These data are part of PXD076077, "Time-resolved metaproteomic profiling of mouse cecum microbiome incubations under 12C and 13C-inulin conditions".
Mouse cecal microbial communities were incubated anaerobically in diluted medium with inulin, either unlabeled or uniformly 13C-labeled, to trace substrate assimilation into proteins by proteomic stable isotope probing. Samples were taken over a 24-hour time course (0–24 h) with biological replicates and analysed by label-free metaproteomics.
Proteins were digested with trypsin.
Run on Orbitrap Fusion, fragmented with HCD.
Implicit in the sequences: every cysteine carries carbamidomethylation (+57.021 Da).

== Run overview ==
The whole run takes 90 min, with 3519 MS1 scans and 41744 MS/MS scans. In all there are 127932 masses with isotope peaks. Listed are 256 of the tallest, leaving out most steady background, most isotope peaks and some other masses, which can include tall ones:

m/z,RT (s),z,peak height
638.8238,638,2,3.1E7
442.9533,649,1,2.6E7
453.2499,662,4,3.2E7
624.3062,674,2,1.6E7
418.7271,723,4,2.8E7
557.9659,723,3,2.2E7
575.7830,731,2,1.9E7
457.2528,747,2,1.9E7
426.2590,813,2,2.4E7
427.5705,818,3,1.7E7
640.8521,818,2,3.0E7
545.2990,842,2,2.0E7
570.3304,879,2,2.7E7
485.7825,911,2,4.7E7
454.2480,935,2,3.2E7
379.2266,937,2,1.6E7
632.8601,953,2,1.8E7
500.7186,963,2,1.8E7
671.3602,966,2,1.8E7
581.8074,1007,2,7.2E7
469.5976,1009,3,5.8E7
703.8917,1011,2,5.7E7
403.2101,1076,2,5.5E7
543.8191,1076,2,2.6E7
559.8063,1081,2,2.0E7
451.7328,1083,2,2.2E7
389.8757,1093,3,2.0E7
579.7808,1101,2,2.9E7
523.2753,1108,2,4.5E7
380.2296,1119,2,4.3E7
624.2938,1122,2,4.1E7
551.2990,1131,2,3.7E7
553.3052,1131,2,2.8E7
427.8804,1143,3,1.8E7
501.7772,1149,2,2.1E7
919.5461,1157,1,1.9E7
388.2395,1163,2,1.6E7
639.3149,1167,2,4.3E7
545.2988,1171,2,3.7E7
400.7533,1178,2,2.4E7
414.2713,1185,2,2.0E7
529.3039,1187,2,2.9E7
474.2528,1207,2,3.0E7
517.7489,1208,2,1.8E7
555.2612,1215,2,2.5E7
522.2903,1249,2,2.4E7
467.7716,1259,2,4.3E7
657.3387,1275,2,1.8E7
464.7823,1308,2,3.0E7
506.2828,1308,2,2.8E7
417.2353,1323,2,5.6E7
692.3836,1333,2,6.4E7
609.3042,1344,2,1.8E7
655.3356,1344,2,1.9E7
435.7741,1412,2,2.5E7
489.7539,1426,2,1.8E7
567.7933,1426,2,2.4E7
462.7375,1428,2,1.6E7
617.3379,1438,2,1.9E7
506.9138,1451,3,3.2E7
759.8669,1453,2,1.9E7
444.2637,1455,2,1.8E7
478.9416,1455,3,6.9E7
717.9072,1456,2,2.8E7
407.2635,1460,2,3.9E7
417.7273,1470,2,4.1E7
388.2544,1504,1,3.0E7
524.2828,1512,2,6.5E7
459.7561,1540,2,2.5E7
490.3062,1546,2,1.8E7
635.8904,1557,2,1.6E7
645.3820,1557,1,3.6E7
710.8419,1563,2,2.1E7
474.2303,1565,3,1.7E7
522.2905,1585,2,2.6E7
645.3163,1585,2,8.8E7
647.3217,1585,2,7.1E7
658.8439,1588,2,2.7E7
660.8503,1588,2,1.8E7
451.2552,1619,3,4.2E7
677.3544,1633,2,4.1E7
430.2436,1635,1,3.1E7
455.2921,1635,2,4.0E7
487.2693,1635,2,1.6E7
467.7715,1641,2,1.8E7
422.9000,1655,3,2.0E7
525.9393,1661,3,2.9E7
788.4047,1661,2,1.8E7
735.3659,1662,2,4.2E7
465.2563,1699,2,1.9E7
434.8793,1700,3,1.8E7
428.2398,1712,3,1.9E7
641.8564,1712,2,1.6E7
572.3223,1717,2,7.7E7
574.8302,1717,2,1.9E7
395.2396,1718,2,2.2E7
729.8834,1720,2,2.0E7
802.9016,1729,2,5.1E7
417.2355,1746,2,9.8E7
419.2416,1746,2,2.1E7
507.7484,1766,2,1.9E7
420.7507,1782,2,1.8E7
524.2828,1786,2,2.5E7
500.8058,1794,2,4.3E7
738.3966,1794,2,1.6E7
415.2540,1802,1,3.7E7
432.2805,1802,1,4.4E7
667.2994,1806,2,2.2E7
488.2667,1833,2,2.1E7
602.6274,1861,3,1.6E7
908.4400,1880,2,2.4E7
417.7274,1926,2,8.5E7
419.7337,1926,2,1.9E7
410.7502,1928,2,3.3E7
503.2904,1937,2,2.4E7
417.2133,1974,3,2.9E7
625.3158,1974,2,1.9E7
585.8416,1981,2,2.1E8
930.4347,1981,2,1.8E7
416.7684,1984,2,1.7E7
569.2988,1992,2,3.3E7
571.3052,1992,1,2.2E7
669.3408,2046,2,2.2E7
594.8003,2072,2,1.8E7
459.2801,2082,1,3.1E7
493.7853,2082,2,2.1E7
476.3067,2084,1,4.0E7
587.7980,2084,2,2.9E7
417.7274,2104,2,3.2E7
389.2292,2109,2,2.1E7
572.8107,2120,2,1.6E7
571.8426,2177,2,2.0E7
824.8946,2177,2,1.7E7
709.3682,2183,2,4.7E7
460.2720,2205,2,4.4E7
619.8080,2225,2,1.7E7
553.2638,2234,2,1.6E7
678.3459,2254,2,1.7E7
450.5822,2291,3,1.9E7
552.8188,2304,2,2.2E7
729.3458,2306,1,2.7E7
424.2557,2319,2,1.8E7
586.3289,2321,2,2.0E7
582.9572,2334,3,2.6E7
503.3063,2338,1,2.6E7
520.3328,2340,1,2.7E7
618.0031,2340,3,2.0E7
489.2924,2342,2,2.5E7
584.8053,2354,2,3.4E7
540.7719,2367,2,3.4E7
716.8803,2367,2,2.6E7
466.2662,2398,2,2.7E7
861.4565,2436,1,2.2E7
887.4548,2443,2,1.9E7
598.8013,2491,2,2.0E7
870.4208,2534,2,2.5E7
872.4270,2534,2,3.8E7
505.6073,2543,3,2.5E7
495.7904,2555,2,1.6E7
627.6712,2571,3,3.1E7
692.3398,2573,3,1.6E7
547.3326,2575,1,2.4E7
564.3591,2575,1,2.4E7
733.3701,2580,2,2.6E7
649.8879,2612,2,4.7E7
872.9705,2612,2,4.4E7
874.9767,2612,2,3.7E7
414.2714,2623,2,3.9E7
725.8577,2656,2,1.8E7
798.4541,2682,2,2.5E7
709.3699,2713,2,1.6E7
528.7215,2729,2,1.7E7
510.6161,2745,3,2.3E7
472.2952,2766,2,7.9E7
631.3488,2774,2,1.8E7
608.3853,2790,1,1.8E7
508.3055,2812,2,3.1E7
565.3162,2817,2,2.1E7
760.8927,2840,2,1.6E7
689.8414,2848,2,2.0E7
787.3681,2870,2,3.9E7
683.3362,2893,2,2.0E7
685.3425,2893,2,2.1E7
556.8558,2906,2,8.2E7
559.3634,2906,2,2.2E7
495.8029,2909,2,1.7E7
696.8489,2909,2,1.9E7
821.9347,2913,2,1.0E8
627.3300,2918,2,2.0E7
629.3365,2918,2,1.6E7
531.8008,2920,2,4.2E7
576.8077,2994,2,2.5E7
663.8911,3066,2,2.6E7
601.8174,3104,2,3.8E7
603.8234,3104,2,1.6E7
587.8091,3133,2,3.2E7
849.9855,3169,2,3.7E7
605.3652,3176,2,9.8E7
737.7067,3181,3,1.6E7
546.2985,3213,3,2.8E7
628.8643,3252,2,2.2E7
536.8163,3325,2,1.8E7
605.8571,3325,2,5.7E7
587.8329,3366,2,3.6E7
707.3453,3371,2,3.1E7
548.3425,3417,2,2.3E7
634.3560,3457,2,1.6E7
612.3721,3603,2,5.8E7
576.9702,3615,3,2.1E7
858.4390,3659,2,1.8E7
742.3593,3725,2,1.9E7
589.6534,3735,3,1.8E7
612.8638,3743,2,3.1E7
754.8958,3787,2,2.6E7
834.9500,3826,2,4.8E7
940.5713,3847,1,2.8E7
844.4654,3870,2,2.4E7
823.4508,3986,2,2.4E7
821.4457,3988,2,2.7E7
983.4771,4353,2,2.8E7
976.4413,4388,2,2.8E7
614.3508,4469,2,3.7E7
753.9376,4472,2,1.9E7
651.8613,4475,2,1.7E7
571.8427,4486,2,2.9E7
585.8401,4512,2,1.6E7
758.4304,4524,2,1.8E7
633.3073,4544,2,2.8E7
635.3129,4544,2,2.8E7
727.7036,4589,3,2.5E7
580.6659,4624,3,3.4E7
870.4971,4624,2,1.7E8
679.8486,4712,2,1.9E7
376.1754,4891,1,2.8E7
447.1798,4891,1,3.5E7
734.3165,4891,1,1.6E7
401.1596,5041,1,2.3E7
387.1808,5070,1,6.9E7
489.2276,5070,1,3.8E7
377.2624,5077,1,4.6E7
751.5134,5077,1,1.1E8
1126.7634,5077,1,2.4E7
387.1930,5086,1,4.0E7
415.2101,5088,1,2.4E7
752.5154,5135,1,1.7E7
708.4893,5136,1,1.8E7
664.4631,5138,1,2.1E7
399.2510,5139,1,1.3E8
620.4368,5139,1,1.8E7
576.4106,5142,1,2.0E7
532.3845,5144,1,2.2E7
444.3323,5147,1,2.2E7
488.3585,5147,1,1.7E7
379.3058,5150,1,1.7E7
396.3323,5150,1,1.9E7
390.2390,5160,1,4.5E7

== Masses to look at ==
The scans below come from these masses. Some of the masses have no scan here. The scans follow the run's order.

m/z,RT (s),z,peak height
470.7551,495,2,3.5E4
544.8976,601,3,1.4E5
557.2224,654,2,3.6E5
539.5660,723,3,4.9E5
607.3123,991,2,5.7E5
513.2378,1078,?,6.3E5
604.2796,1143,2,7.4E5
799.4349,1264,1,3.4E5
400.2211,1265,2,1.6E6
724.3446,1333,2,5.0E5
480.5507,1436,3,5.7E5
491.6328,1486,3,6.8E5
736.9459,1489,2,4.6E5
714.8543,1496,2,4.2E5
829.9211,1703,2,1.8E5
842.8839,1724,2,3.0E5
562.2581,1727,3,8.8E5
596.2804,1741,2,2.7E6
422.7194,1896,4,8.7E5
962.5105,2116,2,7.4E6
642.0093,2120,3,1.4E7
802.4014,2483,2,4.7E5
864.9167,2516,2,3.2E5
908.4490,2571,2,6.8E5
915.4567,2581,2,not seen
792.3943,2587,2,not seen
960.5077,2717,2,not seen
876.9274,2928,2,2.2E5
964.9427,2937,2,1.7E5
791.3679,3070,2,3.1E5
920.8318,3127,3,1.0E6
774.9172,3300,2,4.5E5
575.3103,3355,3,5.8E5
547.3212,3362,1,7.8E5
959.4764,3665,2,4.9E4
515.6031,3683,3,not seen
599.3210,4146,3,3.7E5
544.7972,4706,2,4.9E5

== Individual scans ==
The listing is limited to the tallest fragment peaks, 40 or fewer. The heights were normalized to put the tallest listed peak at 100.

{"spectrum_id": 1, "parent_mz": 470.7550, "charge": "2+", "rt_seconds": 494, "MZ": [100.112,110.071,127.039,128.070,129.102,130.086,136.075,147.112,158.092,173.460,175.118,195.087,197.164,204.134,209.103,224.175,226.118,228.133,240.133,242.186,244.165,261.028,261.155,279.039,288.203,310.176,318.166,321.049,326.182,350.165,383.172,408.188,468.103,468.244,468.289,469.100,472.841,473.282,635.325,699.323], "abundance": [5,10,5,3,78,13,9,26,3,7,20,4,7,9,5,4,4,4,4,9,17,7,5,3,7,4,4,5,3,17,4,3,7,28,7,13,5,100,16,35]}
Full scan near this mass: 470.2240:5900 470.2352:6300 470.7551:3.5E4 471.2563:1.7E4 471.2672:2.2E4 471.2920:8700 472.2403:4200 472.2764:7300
Peptide call: KLPGHM[Oxidation]GGK
Certainty: 0.99
Fragment assignments: 129.102 = y1-H2O; 699.323 = y7; 147.112 = y1; 350.165 = y7++; 635.325 = y7-CH4SO; 130.086 = y1-NH3; 110.071 = imm. H; 204.134 = y2; 242.186 = b2; 261.155 = y3; 318.166 = y7-CH4SO++; 224.175 = b2-H2O; 408.188 = y4

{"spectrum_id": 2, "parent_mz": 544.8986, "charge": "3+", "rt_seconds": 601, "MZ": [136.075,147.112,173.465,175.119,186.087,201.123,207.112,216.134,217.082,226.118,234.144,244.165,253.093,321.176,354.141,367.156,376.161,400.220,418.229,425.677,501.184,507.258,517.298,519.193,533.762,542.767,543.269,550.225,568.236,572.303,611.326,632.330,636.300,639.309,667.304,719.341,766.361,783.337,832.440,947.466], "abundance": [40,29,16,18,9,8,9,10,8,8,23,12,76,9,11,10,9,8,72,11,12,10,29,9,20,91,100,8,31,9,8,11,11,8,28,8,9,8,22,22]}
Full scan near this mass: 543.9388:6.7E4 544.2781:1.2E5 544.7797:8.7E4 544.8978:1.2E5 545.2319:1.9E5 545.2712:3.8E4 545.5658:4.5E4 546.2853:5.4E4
Peptide call: EHHDPYAM[Oxidation]EAAM[Oxidation]AK
Certainty: 0.90
Fragment assignments: 136.075 = imm. Y; 147.112 = y1; 501.184 = b4-H2O; 636.300 = y6; 425.677 = b7++; 507.258 = y5; 519.193 = b4; 572.303 = y6-CH4SO; 719.341 = y7-CH4SO; 201.123 = y2-NH3; 783.337 = y7

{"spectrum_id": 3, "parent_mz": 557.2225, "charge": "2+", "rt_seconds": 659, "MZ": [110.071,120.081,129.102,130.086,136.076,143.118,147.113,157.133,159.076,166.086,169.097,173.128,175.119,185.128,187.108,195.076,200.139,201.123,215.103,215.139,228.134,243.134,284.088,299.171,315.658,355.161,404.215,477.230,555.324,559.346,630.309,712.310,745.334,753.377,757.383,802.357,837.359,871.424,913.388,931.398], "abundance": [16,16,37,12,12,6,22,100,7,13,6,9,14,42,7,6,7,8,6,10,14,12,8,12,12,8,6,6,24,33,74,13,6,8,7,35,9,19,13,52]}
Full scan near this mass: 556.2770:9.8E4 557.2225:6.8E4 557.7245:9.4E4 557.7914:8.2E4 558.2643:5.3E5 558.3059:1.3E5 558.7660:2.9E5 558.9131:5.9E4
Peptide call: EMCNM[Oxidation]DAVK
Certainty: 0.30
Could also be: EM[Oxidation]CNMDAVK (0.30); another sequence or form (0.40)
Fragment assignments (best match): 129.102 = y1-H2O; 147.113 = y1; 130.086 = y1-NH3

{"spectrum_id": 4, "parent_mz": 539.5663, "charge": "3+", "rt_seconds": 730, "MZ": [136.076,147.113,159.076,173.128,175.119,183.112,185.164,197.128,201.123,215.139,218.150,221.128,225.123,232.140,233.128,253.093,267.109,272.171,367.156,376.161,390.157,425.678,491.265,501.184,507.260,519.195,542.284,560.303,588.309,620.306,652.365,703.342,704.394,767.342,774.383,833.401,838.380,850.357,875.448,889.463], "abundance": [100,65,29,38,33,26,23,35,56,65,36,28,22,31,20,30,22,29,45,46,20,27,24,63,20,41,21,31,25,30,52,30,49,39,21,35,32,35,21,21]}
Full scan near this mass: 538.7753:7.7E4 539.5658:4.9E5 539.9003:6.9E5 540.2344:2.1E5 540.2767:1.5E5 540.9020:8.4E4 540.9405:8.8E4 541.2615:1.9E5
Compared with scan 2, this peptide measures about 16.00 Da lighter. Shared peaks include scan 2's b4, b7++ and y1. Moved by the same mass: that scan's y5 to 491.265, y6 to 620.306, y7 to 767.342.
Peptide call: EHHDPYAM[Oxidation]EAAMAK
Certainty: 0.95
Could also be: EHHDPYAMEAAM[Oxidation]AK (0.05)
Fragment assignments (best match): 136.076 = imm. Y; 147.113 = y1; 501.184 = b4-H2O; 201.123 = y2-NH3; 519.195 = b4; 767.342 = y7; 218.150 = y2; 838.380 = y8; 253.093 = int(HD); 620.306 = y6; 703.342 = y7-CH4SO; 425.678 = b7++; 491.265 = y5; 267.109 = b2; 774.383 = y8-CH4SO; 390.157 = b6++

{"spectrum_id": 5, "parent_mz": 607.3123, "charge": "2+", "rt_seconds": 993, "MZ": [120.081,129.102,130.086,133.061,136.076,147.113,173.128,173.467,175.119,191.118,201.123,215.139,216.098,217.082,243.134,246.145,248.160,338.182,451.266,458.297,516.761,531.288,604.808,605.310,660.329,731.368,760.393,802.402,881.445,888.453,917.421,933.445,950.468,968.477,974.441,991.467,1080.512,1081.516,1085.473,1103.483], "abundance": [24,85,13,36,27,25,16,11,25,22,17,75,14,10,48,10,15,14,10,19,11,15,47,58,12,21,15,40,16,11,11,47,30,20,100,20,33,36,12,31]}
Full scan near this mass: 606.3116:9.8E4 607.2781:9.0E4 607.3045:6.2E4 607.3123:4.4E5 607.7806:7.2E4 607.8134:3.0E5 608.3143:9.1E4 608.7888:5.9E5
Peptide call: ISHISTGGGASLN
Certainty: 0.99
Fragment assignments: 133.061 = y1; 950.468 = b11-H2O; 968.477 = b11; 201.123 = b2; 173.128 = a2; 881.445 = b10; 338.182 = b3; 246.145 = y2; 451.266 = b4

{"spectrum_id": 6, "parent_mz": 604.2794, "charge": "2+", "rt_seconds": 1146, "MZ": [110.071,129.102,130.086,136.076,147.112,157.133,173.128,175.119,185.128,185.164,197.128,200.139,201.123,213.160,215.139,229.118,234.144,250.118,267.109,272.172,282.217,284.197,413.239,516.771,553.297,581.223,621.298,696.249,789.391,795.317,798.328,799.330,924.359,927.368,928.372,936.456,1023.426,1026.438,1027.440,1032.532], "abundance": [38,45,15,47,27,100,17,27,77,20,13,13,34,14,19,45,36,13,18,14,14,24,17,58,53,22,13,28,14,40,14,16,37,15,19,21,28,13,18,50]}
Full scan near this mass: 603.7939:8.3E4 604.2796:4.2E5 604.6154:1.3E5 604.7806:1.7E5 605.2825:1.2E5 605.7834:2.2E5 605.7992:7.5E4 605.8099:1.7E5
Peptide call: ALVEVDGDM[Oxidation]DK
Certainty: 0.99
Fragment assignments: 157.133 = a2; 185.128 = b2; 129.102 = y1-H2O; 795.317 = y7; 924.359 = y8; 1023.426 = y9; 696.249 = y6; 147.112 = y1; 284.197 = b3; 581.223 = y5; 413.239 = b4; 130.086 = y1-NH3

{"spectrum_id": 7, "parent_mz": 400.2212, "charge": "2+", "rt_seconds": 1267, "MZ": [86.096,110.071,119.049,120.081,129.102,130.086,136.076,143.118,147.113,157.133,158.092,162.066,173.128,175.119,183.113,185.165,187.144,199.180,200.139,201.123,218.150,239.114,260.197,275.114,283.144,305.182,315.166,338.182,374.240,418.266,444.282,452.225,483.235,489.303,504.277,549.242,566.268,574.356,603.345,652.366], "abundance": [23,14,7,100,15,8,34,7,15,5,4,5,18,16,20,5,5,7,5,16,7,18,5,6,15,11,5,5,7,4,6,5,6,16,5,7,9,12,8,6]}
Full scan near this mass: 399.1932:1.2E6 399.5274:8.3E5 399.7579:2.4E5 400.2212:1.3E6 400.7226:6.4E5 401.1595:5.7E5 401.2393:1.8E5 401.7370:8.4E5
Peptide call: FYALSAK
Certainty: 0.95
Fragment assignments: 120.081 = imm. F; 136.076 = imm. Y; 86.096 = imm. L/I; 489.303 = y5; 201.123 = y2-NH3; 147.113 = y1; 283.144 = a2; 129.102 = y1-H2O; 305.182 = y3; 130.086 = y1-NH3; 218.150 = y2; 652.366 = y6; 200.139 = y2-H2O; 418.266 = y4

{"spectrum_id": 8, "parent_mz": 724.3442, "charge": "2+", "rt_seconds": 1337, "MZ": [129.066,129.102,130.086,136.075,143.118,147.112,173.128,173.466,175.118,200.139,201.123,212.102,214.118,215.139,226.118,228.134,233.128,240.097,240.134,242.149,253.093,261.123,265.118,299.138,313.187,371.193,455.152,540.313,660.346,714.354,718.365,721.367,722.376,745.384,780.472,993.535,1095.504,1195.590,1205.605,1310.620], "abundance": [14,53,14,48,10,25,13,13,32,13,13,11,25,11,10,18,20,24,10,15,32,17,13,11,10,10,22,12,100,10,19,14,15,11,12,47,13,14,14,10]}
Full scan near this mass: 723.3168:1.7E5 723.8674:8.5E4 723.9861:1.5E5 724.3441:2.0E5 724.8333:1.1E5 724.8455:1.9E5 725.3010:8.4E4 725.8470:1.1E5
Peptide call: HDSDPVTGYTISR
Certainty: 0.90
Fragment assignments: 136.075 = imm. Y; 993.535 = y9; 175.118 = y1; 253.093 = b2; 455.152 = b4; 1195.590 = y11; 1310.620 = y12

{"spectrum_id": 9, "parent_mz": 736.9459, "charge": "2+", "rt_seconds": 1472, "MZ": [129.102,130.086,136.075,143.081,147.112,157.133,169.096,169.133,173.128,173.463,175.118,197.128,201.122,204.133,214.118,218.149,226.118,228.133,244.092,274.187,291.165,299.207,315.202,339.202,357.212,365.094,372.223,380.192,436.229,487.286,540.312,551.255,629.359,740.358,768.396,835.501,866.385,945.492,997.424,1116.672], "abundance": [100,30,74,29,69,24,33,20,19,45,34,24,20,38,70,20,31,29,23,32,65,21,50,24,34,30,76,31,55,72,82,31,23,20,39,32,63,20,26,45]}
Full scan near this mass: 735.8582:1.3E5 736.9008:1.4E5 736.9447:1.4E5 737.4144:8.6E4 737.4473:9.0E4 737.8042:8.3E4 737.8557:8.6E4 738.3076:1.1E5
Peptide call: KVEPIAPVVPAPQK
Certainty: 0.90
Fragment assignments: 129.102 = y1-H2O; 540.312 = y5; 372.223 = y3; 147.112 = y1; 1116.672 = y11; 357.212 = b3; 835.501 = y8; 130.086 = y1-NH3; 339.202 = b3-H2O

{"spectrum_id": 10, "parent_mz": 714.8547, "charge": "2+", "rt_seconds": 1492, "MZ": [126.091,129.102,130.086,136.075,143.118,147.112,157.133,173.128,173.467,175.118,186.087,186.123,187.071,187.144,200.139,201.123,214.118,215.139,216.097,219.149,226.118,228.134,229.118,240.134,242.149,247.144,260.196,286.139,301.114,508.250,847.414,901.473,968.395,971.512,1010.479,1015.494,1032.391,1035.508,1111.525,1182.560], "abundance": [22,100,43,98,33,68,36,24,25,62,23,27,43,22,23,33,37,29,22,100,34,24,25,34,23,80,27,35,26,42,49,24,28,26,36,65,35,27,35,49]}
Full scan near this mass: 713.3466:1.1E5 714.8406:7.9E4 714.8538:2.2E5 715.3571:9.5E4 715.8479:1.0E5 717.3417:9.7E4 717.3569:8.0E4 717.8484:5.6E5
Peptide call: VFATYTQEQVDK
Certainty: 0.90
Fragment assignments: 219.149 = a2; 129.102 = y1-H2O; 136.075 = imm. Y; 247.144 = b2; 147.112 = y1; 1182.560 = y10; 847.414 = y7; 130.086 = y1-NH3; 1010.479 = y8; 1111.525 = y9

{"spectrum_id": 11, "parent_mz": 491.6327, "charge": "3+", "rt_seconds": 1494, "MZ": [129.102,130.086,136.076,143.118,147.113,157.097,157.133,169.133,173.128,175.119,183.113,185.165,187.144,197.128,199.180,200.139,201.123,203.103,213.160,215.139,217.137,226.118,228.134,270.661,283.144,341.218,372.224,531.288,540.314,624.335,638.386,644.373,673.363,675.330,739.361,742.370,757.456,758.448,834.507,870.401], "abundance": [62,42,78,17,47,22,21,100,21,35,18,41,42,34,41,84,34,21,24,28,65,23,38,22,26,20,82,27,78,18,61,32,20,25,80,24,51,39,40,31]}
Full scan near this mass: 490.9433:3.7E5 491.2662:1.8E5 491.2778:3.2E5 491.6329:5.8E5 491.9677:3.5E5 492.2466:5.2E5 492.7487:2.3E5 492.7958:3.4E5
Same neutral mass as scan 9, in a different charge state and at about the same time. The peaks in common include scan 9's y1, y3 and y5.
Peptide call: KVEPIAPVVPAPQK
Certainty: 0.90
Fragment assignments: 372.224 = y3; 540.314 = y5; 129.102 = y1-H2O; 638.386 = b6; 147.113 = y1; 130.086 = y1-NH3; 834.507 = b8; 270.661 = y5++

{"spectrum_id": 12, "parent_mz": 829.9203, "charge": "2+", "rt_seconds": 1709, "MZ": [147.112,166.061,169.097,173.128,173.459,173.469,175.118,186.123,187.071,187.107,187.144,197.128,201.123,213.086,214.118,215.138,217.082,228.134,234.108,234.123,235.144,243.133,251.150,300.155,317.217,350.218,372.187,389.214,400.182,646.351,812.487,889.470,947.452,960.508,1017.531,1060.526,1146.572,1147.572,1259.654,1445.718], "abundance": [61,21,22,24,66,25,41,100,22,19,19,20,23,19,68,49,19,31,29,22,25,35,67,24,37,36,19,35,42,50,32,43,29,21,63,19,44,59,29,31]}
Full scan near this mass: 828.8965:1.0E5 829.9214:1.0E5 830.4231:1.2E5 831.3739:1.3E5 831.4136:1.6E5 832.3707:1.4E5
Peptide call: NVGEIADASGVGTVGNAK
Certainty: 0.90
Fragment assignments: 186.123 = a2; 214.118 = b2; 147.112 = y1; 1147.572 = y13 M+1; 646.351 = y7; 1146.572 = y13; 889.470 = y10; 400.182 = b4; 389.214 = y4; 1445.718 = y16; 1259.654 = y14; 300.155 = int(GEI); 201.123 = y2-NH3; 960.508 = y11; 372.187 = y4-NH3

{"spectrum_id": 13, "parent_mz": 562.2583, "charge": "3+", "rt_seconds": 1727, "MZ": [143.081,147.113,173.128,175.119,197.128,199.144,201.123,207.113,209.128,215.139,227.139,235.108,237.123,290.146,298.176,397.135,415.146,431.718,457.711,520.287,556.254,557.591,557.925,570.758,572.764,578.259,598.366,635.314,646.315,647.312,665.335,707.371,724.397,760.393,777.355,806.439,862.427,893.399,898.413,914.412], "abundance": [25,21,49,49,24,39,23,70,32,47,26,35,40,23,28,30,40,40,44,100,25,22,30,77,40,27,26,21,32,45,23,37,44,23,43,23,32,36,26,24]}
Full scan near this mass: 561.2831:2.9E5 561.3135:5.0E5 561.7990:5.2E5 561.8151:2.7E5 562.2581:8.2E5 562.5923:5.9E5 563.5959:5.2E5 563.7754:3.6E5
Peptide call: QSDTLPEHMNLEDR
Certainty: 0.90
Fragment assignments: 570.758 = y9++; 175.119 = y1; 457.711 = y7++; 777.355 = y6; 415.146 = b4-NH3; 646.315 = y5; 556.254 = precursor-H2O+++; 914.412 = y7; 290.146 = y2

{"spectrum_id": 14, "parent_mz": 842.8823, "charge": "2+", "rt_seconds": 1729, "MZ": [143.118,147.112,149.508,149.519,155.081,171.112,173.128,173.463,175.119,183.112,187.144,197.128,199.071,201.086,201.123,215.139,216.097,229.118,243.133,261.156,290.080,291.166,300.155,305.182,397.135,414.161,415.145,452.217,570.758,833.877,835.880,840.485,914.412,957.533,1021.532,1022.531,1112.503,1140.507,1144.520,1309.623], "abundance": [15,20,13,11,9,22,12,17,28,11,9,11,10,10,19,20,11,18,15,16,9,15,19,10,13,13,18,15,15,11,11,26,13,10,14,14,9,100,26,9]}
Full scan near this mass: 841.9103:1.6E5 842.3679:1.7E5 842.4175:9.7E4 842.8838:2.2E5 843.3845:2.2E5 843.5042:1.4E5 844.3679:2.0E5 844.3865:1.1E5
Same neutral mass as scan 13, in a different charge state and at about the same time. Recurring here: scan 13's y1, y7 and y9++.
Peptide call: QSDTLPEHMNLEDR
Certainty: 0.90
Fragment assignments: 1140.507 = y9; 175.119 = y1; 415.145 = b4-NH3; 570.758 = y9++; 914.412 = y7; 414.161 = b4-H2O; 833.877 = precursor-H2O++; 216.097 = b2; 199.071 = b2-NH3

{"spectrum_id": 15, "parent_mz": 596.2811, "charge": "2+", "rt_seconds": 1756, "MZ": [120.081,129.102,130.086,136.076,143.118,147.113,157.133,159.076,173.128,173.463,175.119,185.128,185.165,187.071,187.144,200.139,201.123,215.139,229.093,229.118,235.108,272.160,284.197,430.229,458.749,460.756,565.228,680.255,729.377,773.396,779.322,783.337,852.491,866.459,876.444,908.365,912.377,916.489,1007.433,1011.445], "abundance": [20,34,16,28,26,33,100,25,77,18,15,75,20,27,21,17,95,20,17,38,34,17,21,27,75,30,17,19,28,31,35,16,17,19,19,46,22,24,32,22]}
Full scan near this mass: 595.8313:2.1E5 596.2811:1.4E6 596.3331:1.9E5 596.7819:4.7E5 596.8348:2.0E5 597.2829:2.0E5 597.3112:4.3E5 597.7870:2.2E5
Against scan 6, this peptide measures about 16.00 Da lighter. Recurring here: that scan's b2, b3 and y1. Moved by the same mass: that scan's y5 to 565.228, y6 to 680.255, y7 to 779.322, y8 to 908.365, y9 to 1007.433.
Peptide call: ALVEVDGDMDK
Certainty: 0.99
Fragment assignments: 157.133 = a2; 185.128 = b2; 908.365 = y8; 779.322 = y7; 129.102 = y1-H2O; 147.113 = y1; 1007.433 = y9; 284.197 = b3; 680.255 = y6; 565.228 = y5; 130.086 = y1-NH3

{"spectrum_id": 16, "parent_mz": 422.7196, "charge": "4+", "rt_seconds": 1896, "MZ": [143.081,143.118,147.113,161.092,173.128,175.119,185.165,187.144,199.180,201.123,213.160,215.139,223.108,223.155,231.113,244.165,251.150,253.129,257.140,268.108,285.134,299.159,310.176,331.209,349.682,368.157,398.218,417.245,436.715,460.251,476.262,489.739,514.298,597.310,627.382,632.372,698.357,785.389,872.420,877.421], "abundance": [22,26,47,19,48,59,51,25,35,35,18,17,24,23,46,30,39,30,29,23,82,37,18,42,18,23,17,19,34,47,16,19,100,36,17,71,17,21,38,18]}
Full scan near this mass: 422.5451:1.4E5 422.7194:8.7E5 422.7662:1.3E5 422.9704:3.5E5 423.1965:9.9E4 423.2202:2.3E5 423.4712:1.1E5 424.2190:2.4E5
Peptide call: IFHFGTLSSTHEGVR
Certainty: 0.99
Fragment assignments: 175.119 = y1; 460.251 = y4; 331.209 = y3; 872.420 = y8; 299.159 = y5++; 597.310 = y5; 436.715 = y8++; 368.157 = int(THE); 785.389 = y7; 349.682 = y6++; 698.357 = y6; 398.218 = b3

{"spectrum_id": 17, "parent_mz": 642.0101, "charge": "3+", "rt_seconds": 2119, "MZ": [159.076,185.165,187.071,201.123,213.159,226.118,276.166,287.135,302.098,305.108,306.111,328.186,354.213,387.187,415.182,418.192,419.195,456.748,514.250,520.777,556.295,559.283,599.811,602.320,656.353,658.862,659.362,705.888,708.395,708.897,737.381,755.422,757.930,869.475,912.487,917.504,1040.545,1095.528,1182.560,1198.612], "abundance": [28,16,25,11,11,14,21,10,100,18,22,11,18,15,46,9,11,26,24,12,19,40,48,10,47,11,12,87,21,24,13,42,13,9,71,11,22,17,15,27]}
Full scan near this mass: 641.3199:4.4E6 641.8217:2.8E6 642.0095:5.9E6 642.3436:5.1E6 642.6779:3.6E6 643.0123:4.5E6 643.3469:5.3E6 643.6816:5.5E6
Peptide call: DADLVVISAGAPQKPGETR
Certainty: 0.99
Fragment assignments: 302.098 = b3; 705.888 = y14++; 912.487 = y8; 599.811 = y12++; 656.353 = y13++; 415.182 = b4; 755.422 = y15++; 559.283 = y5; 159.076 = a2; 1198.612 = y12; 456.748 = y8++; 187.071 = b2; 514.250 = b5; 1040.545 = y10; 708.395 = b7-H2O; 276.166 = y2; 556.295 = y11++; 354.213 = int(PQK); 185.165 = int(LV-CO); 387.187 = a4; 226.118 = int(PQ); 520.777 = y10++; 213.159 = int(LV); 328.186 = int(DLV); 201.123 = int(IS); 287.135 = int(SAGA); 869.475 = y17++

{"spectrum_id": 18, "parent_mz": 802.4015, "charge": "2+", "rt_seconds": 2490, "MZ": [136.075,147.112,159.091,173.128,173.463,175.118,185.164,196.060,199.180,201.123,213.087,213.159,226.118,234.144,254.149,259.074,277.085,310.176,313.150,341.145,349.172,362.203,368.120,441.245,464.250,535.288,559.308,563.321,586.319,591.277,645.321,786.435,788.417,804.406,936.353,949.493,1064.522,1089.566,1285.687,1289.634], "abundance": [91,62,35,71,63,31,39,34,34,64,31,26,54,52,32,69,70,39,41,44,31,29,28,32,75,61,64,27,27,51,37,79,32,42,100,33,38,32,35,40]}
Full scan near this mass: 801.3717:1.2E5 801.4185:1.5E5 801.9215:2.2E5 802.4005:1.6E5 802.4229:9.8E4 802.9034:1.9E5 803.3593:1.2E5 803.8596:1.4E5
Peptide call: SLNPQDYPVDLSQK
Certainty: 0.99
Fragment assignments: 136.075 = imm. Y; 786.435 = y7; 173.128 = a2; 201.123 = b2; 147.112 = y1; 341.145 = int(PQD); 1289.634 = y11; 1064.522 = y9; 645.321 = y11++; 949.493 = y8; 362.203 = y3

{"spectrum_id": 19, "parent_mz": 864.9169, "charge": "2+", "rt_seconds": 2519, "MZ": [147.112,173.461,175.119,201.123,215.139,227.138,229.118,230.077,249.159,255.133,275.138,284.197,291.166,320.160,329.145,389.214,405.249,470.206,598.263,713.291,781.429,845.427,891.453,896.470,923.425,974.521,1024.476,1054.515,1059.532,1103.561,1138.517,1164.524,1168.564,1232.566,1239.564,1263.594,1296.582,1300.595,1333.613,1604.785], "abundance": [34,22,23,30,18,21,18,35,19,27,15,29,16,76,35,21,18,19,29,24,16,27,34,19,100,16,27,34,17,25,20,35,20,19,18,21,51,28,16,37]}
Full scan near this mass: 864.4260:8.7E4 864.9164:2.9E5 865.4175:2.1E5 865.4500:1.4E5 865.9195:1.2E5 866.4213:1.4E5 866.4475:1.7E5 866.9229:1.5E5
Peptide call: VGYLGTNTPIDQCYK
Certainty: 0.99
Fragment assignments: 923.425 = y7; 320.160 = b3; 1296.582 = y11; 147.112 = y1; 598.263 = y4; 1024.476 = y8; 713.291 = y5; 1138.517 = y9; 470.206 = y3; 1239.564 = y10

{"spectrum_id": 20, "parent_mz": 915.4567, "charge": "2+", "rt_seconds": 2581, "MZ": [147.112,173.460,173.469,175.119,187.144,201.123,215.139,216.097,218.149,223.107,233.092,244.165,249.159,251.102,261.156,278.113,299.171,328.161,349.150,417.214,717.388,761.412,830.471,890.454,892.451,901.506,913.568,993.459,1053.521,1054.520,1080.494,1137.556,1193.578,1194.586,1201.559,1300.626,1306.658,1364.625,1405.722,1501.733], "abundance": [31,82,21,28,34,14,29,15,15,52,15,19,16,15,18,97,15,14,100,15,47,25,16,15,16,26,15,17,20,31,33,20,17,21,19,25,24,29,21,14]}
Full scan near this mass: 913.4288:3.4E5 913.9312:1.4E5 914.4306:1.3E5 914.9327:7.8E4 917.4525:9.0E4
Peptide call: TLNPDECVAIGASIQGGK
Certainty: 0.90
Fragment assignments: 717.388 = y8; 187.144 = a2; 147.112 = y1; 215.139 = b2; 901.506 = y10; 261.156 = y3; 830.471 = y9; 1501.733 = y15

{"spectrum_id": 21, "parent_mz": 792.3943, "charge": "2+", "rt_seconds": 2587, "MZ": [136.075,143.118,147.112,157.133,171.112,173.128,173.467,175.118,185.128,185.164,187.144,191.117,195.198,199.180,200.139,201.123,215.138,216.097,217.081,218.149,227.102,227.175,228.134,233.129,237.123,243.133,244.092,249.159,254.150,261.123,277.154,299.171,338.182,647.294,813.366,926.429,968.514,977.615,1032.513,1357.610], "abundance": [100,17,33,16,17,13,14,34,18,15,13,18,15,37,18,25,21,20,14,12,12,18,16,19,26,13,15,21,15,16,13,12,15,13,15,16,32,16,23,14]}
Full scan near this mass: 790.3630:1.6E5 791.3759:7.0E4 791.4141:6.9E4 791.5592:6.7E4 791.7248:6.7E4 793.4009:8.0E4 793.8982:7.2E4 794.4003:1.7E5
Peptide call: LLSETNITDESFSK
Certainty: 0.90
Fragment assignments: 199.180 = a2; 147.112 = y1; 227.175 = b2; 813.366 = y7; 1357.610 = y12

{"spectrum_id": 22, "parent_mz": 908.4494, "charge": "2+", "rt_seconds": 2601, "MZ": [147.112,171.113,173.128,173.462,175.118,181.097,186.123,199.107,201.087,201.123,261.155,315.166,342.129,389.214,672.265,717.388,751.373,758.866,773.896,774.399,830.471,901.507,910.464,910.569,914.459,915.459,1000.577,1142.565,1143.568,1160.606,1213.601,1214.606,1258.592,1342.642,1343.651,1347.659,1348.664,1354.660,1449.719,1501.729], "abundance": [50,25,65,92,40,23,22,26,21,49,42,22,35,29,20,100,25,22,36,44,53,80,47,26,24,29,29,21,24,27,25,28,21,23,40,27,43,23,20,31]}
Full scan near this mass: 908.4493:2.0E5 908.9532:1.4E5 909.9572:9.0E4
Peptide call: SLNPDECVALGASIQGGK
Certainty: 0.50
Could also be: SLNPDECVAIGASIQGGK (0.50)
Fragment assignments (best match): 717.388 = y8; 901.507 = y10; 173.128 = a2; 830.471 = y9; 147.112 = y1; 201.123 = b2; 261.155 = y3; 342.129 = int(PDE); 1501.729 = y15; 1000.577 = y11; 389.214 = y4; 1160.606 = y12; 751.373 = y15++; 171.113 = int(VA); 315.166 = b3; 186.123 = y2-H2O; 672.265 = int(PDECVA)

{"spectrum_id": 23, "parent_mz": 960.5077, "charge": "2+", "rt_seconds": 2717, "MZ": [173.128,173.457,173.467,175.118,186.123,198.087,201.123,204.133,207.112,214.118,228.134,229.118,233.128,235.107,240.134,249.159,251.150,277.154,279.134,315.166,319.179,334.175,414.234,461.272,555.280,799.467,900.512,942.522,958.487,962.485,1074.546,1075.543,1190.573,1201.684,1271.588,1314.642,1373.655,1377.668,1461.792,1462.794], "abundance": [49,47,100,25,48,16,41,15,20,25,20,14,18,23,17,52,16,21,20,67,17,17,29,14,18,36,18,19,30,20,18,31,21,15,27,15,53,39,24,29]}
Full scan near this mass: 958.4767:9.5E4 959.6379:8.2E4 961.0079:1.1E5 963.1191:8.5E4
Peptide call: LSGSNPYTTVTPQIINSK
Certainty: 0.90
Fragment assignments: 173.128 = a2; 201.123 = b2; 799.467 = y7; 1462.794 = y13 M+1; 1461.792 = y13; 900.512 = y8; 240.134 = b3-H2O; 1201.684 = y11; 461.272 = y4

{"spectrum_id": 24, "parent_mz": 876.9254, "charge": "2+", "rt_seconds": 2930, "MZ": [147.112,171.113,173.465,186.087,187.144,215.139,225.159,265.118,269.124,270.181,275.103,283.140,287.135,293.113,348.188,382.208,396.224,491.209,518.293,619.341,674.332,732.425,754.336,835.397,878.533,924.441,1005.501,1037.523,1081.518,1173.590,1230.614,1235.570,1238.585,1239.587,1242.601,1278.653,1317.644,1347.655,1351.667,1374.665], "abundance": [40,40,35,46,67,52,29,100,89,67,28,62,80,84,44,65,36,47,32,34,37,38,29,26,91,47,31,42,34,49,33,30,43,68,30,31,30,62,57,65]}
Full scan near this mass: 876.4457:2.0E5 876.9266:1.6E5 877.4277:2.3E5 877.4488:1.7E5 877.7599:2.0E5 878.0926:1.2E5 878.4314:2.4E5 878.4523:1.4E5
Peptide call: EYLPADTNSLMAVSNK
Certainty: 0.90
Fragment assignments: 265.118 = a2; 293.113 = b2; 1347.655 = y13; 348.188 = y3; 147.112 = y1; 674.332 = y13++; 518.293 = y5; 1235.570 = b11; 275.103 = b2-H2O

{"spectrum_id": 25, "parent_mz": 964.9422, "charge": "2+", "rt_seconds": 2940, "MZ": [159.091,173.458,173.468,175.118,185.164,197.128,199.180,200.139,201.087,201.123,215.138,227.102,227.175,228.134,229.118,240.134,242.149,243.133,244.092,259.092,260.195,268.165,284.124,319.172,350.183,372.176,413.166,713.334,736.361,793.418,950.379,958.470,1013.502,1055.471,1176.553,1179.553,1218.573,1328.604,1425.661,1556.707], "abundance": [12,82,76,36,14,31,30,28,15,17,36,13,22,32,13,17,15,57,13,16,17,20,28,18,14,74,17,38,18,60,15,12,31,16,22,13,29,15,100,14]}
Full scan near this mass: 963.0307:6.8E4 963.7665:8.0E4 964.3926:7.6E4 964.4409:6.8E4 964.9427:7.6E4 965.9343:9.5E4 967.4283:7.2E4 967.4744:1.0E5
Peptide call: LEEMPGEEGYPAYLSSR picked at isotope +1
Certainty: 0.65
Could also be: LEEMPGEEGYPTYLGSR picked at isotope +1 (0.25)
Fragment assignments (best match): 1425.661 = y13; 372.176 = b3; 793.418 = y7; 243.133 = b2; 713.334 = y13++; 175.118 = y1; 215.138 = a2; 1013.502 = y9; 284.124 = int(PGE); 413.166 = int(PGEE); 201.123 = int(LS); 259.092 = int(EE); 1328.604 = y12; 1556.707 = y14

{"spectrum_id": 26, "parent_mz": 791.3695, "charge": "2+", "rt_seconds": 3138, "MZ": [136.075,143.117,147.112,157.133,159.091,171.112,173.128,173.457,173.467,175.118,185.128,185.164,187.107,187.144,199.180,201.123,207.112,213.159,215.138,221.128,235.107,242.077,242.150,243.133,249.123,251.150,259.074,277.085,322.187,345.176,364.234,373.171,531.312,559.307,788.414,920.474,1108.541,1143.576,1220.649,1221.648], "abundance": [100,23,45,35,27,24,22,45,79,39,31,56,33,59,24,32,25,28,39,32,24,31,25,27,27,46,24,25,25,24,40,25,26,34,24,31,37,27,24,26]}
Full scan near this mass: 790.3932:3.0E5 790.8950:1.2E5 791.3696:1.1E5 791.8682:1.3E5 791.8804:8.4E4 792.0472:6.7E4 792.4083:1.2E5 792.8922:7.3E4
Peptide call: unknown

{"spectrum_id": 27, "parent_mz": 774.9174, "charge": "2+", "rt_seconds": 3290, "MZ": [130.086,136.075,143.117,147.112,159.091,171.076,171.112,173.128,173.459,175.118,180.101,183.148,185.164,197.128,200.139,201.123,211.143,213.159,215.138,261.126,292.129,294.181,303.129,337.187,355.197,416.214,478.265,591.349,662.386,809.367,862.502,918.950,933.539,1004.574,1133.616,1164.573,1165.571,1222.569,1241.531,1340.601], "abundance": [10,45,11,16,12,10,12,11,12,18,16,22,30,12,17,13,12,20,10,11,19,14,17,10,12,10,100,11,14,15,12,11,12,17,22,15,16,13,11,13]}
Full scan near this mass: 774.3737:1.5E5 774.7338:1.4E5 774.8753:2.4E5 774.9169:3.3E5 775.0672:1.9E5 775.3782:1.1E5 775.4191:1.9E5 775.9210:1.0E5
Peptide call: STNIEAATVAIPSFK
Certainty: 0.99
Fragment assignments: 478.265 = y4; 1133.616 = y11; 303.129 = b3; 1004.574 = y10; 147.112 = y1; 294.181 = y2; 662.386 = y6; 862.502 = y8; 933.539 = y9; 591.349 = y5; 130.086 = y1-NH3; 416.214 = b4; 171.076 = b2-H2O

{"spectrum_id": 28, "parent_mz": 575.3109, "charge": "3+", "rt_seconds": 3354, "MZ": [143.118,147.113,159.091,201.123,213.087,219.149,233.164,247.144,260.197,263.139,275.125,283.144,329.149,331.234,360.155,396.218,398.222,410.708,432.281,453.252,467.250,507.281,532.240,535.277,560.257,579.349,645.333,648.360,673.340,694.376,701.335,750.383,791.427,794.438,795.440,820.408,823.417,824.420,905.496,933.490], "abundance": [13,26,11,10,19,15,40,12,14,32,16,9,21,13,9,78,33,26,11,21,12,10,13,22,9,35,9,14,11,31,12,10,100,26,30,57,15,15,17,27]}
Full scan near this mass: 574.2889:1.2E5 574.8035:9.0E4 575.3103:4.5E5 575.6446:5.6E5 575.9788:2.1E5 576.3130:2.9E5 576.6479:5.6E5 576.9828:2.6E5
Peptide call: FIHHIDGLPDFTALK
Certainty: 0.99
Fragment assignments: 791.427 = y7; 396.218 = y7++; 820.408 = b7; 233.164 = a2; 579.349 = y5; 398.222 = b3; 694.376 = y6; 933.490 = b8; 410.708 = b7++; 147.113 = y1; 535.277 = b4; 213.087 = int(PD); 905.496 = a8; 275.125 = int(HH); 260.197 = y2; 648.360 = b5; 532.240 = int(PDFTA); 331.234 = y3; 467.250 = b8++; 432.281 = y4; 507.281 = a4; 360.155 = int(PDF)

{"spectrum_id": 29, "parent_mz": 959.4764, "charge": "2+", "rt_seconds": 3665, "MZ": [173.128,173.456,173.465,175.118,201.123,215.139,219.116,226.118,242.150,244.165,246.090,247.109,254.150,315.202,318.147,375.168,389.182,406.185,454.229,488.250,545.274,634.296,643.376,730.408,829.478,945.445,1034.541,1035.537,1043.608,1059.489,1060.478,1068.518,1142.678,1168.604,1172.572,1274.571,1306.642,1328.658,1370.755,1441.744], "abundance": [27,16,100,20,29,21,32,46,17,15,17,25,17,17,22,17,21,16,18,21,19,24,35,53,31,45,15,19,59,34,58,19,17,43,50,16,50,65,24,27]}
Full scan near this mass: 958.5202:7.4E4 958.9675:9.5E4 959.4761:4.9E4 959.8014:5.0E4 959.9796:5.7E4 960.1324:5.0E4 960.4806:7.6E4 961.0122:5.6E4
Peptide call: YGQGALGVINPVDLDACR
Certainty: 0.90
Fragment assignments: 1328.658 = y12; 1172.572 = y10; 945.445 = y8; 1059.489 = y9; 1441.744 = y13; 634.296 = y5; 175.118 = y1; 242.150 = int(GAL); 406.185 = y3

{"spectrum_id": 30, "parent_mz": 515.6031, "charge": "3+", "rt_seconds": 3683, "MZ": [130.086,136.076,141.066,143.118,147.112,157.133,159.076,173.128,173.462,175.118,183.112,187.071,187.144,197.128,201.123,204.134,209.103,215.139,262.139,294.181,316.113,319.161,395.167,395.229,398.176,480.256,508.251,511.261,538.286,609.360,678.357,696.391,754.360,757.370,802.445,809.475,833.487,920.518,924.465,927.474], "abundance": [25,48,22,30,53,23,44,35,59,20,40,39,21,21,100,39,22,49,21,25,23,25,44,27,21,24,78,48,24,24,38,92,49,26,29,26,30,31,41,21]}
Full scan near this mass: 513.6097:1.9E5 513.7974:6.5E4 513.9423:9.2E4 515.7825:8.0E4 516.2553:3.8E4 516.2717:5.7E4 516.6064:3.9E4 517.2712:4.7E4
Peptide call: HAADILGLSEYLDK
Certainty: 0.99
Fragment assignments: 508.251 = b5; 147.112 = y1; 754.360 = y6; 136.076 = imm. Y; 395.167 = b4; 924.465 = y8; 678.357 = b7; 130.086 = y1-NH3; 538.286 = y4; 480.256 = a5; 209.103 = b2; 262.139 = y2

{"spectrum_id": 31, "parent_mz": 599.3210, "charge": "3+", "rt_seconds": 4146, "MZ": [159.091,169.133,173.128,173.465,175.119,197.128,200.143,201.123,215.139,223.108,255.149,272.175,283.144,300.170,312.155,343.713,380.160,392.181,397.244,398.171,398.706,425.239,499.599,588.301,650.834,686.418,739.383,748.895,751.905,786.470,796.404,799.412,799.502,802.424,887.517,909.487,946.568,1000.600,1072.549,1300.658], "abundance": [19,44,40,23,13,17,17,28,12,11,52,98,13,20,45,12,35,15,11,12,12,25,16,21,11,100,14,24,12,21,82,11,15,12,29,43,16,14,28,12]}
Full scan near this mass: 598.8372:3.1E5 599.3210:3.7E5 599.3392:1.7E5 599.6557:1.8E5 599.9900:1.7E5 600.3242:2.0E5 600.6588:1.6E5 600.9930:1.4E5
Peptide call: WLPVDLYIGGAEHAVR
Certainty: 0.90
Fragment assignments: 272.175 = a2; 796.404 = y8; 312.155 = int(PVD); 909.487 = y9; 1072.549 = y10; 425.239 = int(LPVD); 748.895 = y14++; 588.301 = int(PVDLY); 300.170 = b2; 159.091 = imm. W; 499.599 = y14+++; 392.181 = int(DLY); 739.383 = y7; 175.119 = y1; 1300.658 = y12; 398.706 = y8++; 650.834 = y12++

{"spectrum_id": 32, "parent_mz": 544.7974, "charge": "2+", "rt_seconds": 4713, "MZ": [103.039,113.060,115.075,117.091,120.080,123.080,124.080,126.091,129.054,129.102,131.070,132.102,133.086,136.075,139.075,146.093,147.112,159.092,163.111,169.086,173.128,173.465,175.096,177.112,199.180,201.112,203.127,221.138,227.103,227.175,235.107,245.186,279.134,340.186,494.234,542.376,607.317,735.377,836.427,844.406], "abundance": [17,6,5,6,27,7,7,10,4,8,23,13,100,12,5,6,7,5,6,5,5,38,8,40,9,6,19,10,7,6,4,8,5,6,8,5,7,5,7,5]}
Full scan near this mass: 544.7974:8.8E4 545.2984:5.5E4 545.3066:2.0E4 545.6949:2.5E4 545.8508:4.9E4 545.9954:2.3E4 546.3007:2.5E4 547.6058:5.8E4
Peptide call: LLDEFPELI
Certainty: 0.45
Could also be: another sequence or form (0.55)
Fragment assignments: 120.080 = imm. F; 132.102 = y1; 199.180 = a2; 245.186 = y2; 227.175 = b2; 844.406 = b7

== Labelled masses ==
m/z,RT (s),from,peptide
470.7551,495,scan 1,KLPGHM[Oxidation]GGK
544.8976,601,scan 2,EHHDPYAM[Oxidation]EAAM[Oxidation]AK
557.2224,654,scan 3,EMCNM[Oxidation]DAVK (only a guess)
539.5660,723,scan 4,EHHDPYAM[Oxidation]EAAMAK (site uncertain)
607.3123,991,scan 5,ISHISTGGGASLN
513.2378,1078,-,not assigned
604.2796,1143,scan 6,ALVEVDGDM[Oxidation]DK
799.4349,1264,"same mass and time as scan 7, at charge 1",FYALSAK
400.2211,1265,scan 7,FYALSAK
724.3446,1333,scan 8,HDSDPVTGYTISR
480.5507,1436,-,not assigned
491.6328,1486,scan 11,KVEPIAPVVPAPQK
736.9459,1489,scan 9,KVEPIAPVVPAPQK
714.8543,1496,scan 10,VFATYTQEQVDK
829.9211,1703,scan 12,NVGEIADASGVGTVGNAK
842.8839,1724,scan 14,QSDTLPEHMNLEDR
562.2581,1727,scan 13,QSDTLPEHMNLEDR
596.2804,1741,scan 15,ALVEVDGDMDK
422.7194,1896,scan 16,IFHFGTLSSTHEGVR
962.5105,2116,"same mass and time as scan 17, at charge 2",DADLVVISAGAPQKPGETR
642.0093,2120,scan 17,DADLVVISAGAPQKPGETR
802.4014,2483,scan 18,SLNPQDYPVDLSQK
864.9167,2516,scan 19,VGYLGTNTPIDQCYK
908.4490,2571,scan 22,SLNPDECVALGASIQGGK (I or L uncertain)
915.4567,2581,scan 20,TLNPDECVAIGASIQGGK
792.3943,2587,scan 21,LLSETNITDESFSK
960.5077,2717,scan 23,LSGSNPYTTVTPQIINSK
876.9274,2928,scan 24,EYLPADTNSLMAVSNK
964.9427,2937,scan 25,LEEMPGEEGYPAYLSSR picked at isotope +1 (uncertain)
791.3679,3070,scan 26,not assigned
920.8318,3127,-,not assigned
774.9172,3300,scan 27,STNIEAATVAIPSFK
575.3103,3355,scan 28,FIHHIDGLPDFTALK
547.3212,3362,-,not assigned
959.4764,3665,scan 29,YGQGALGVINPVDLDACR
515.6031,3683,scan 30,HAADILGLSEYLDK
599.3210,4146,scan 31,WLPVDLYIGGAEHAVR
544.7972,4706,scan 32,LLDEFPELI (only a guess)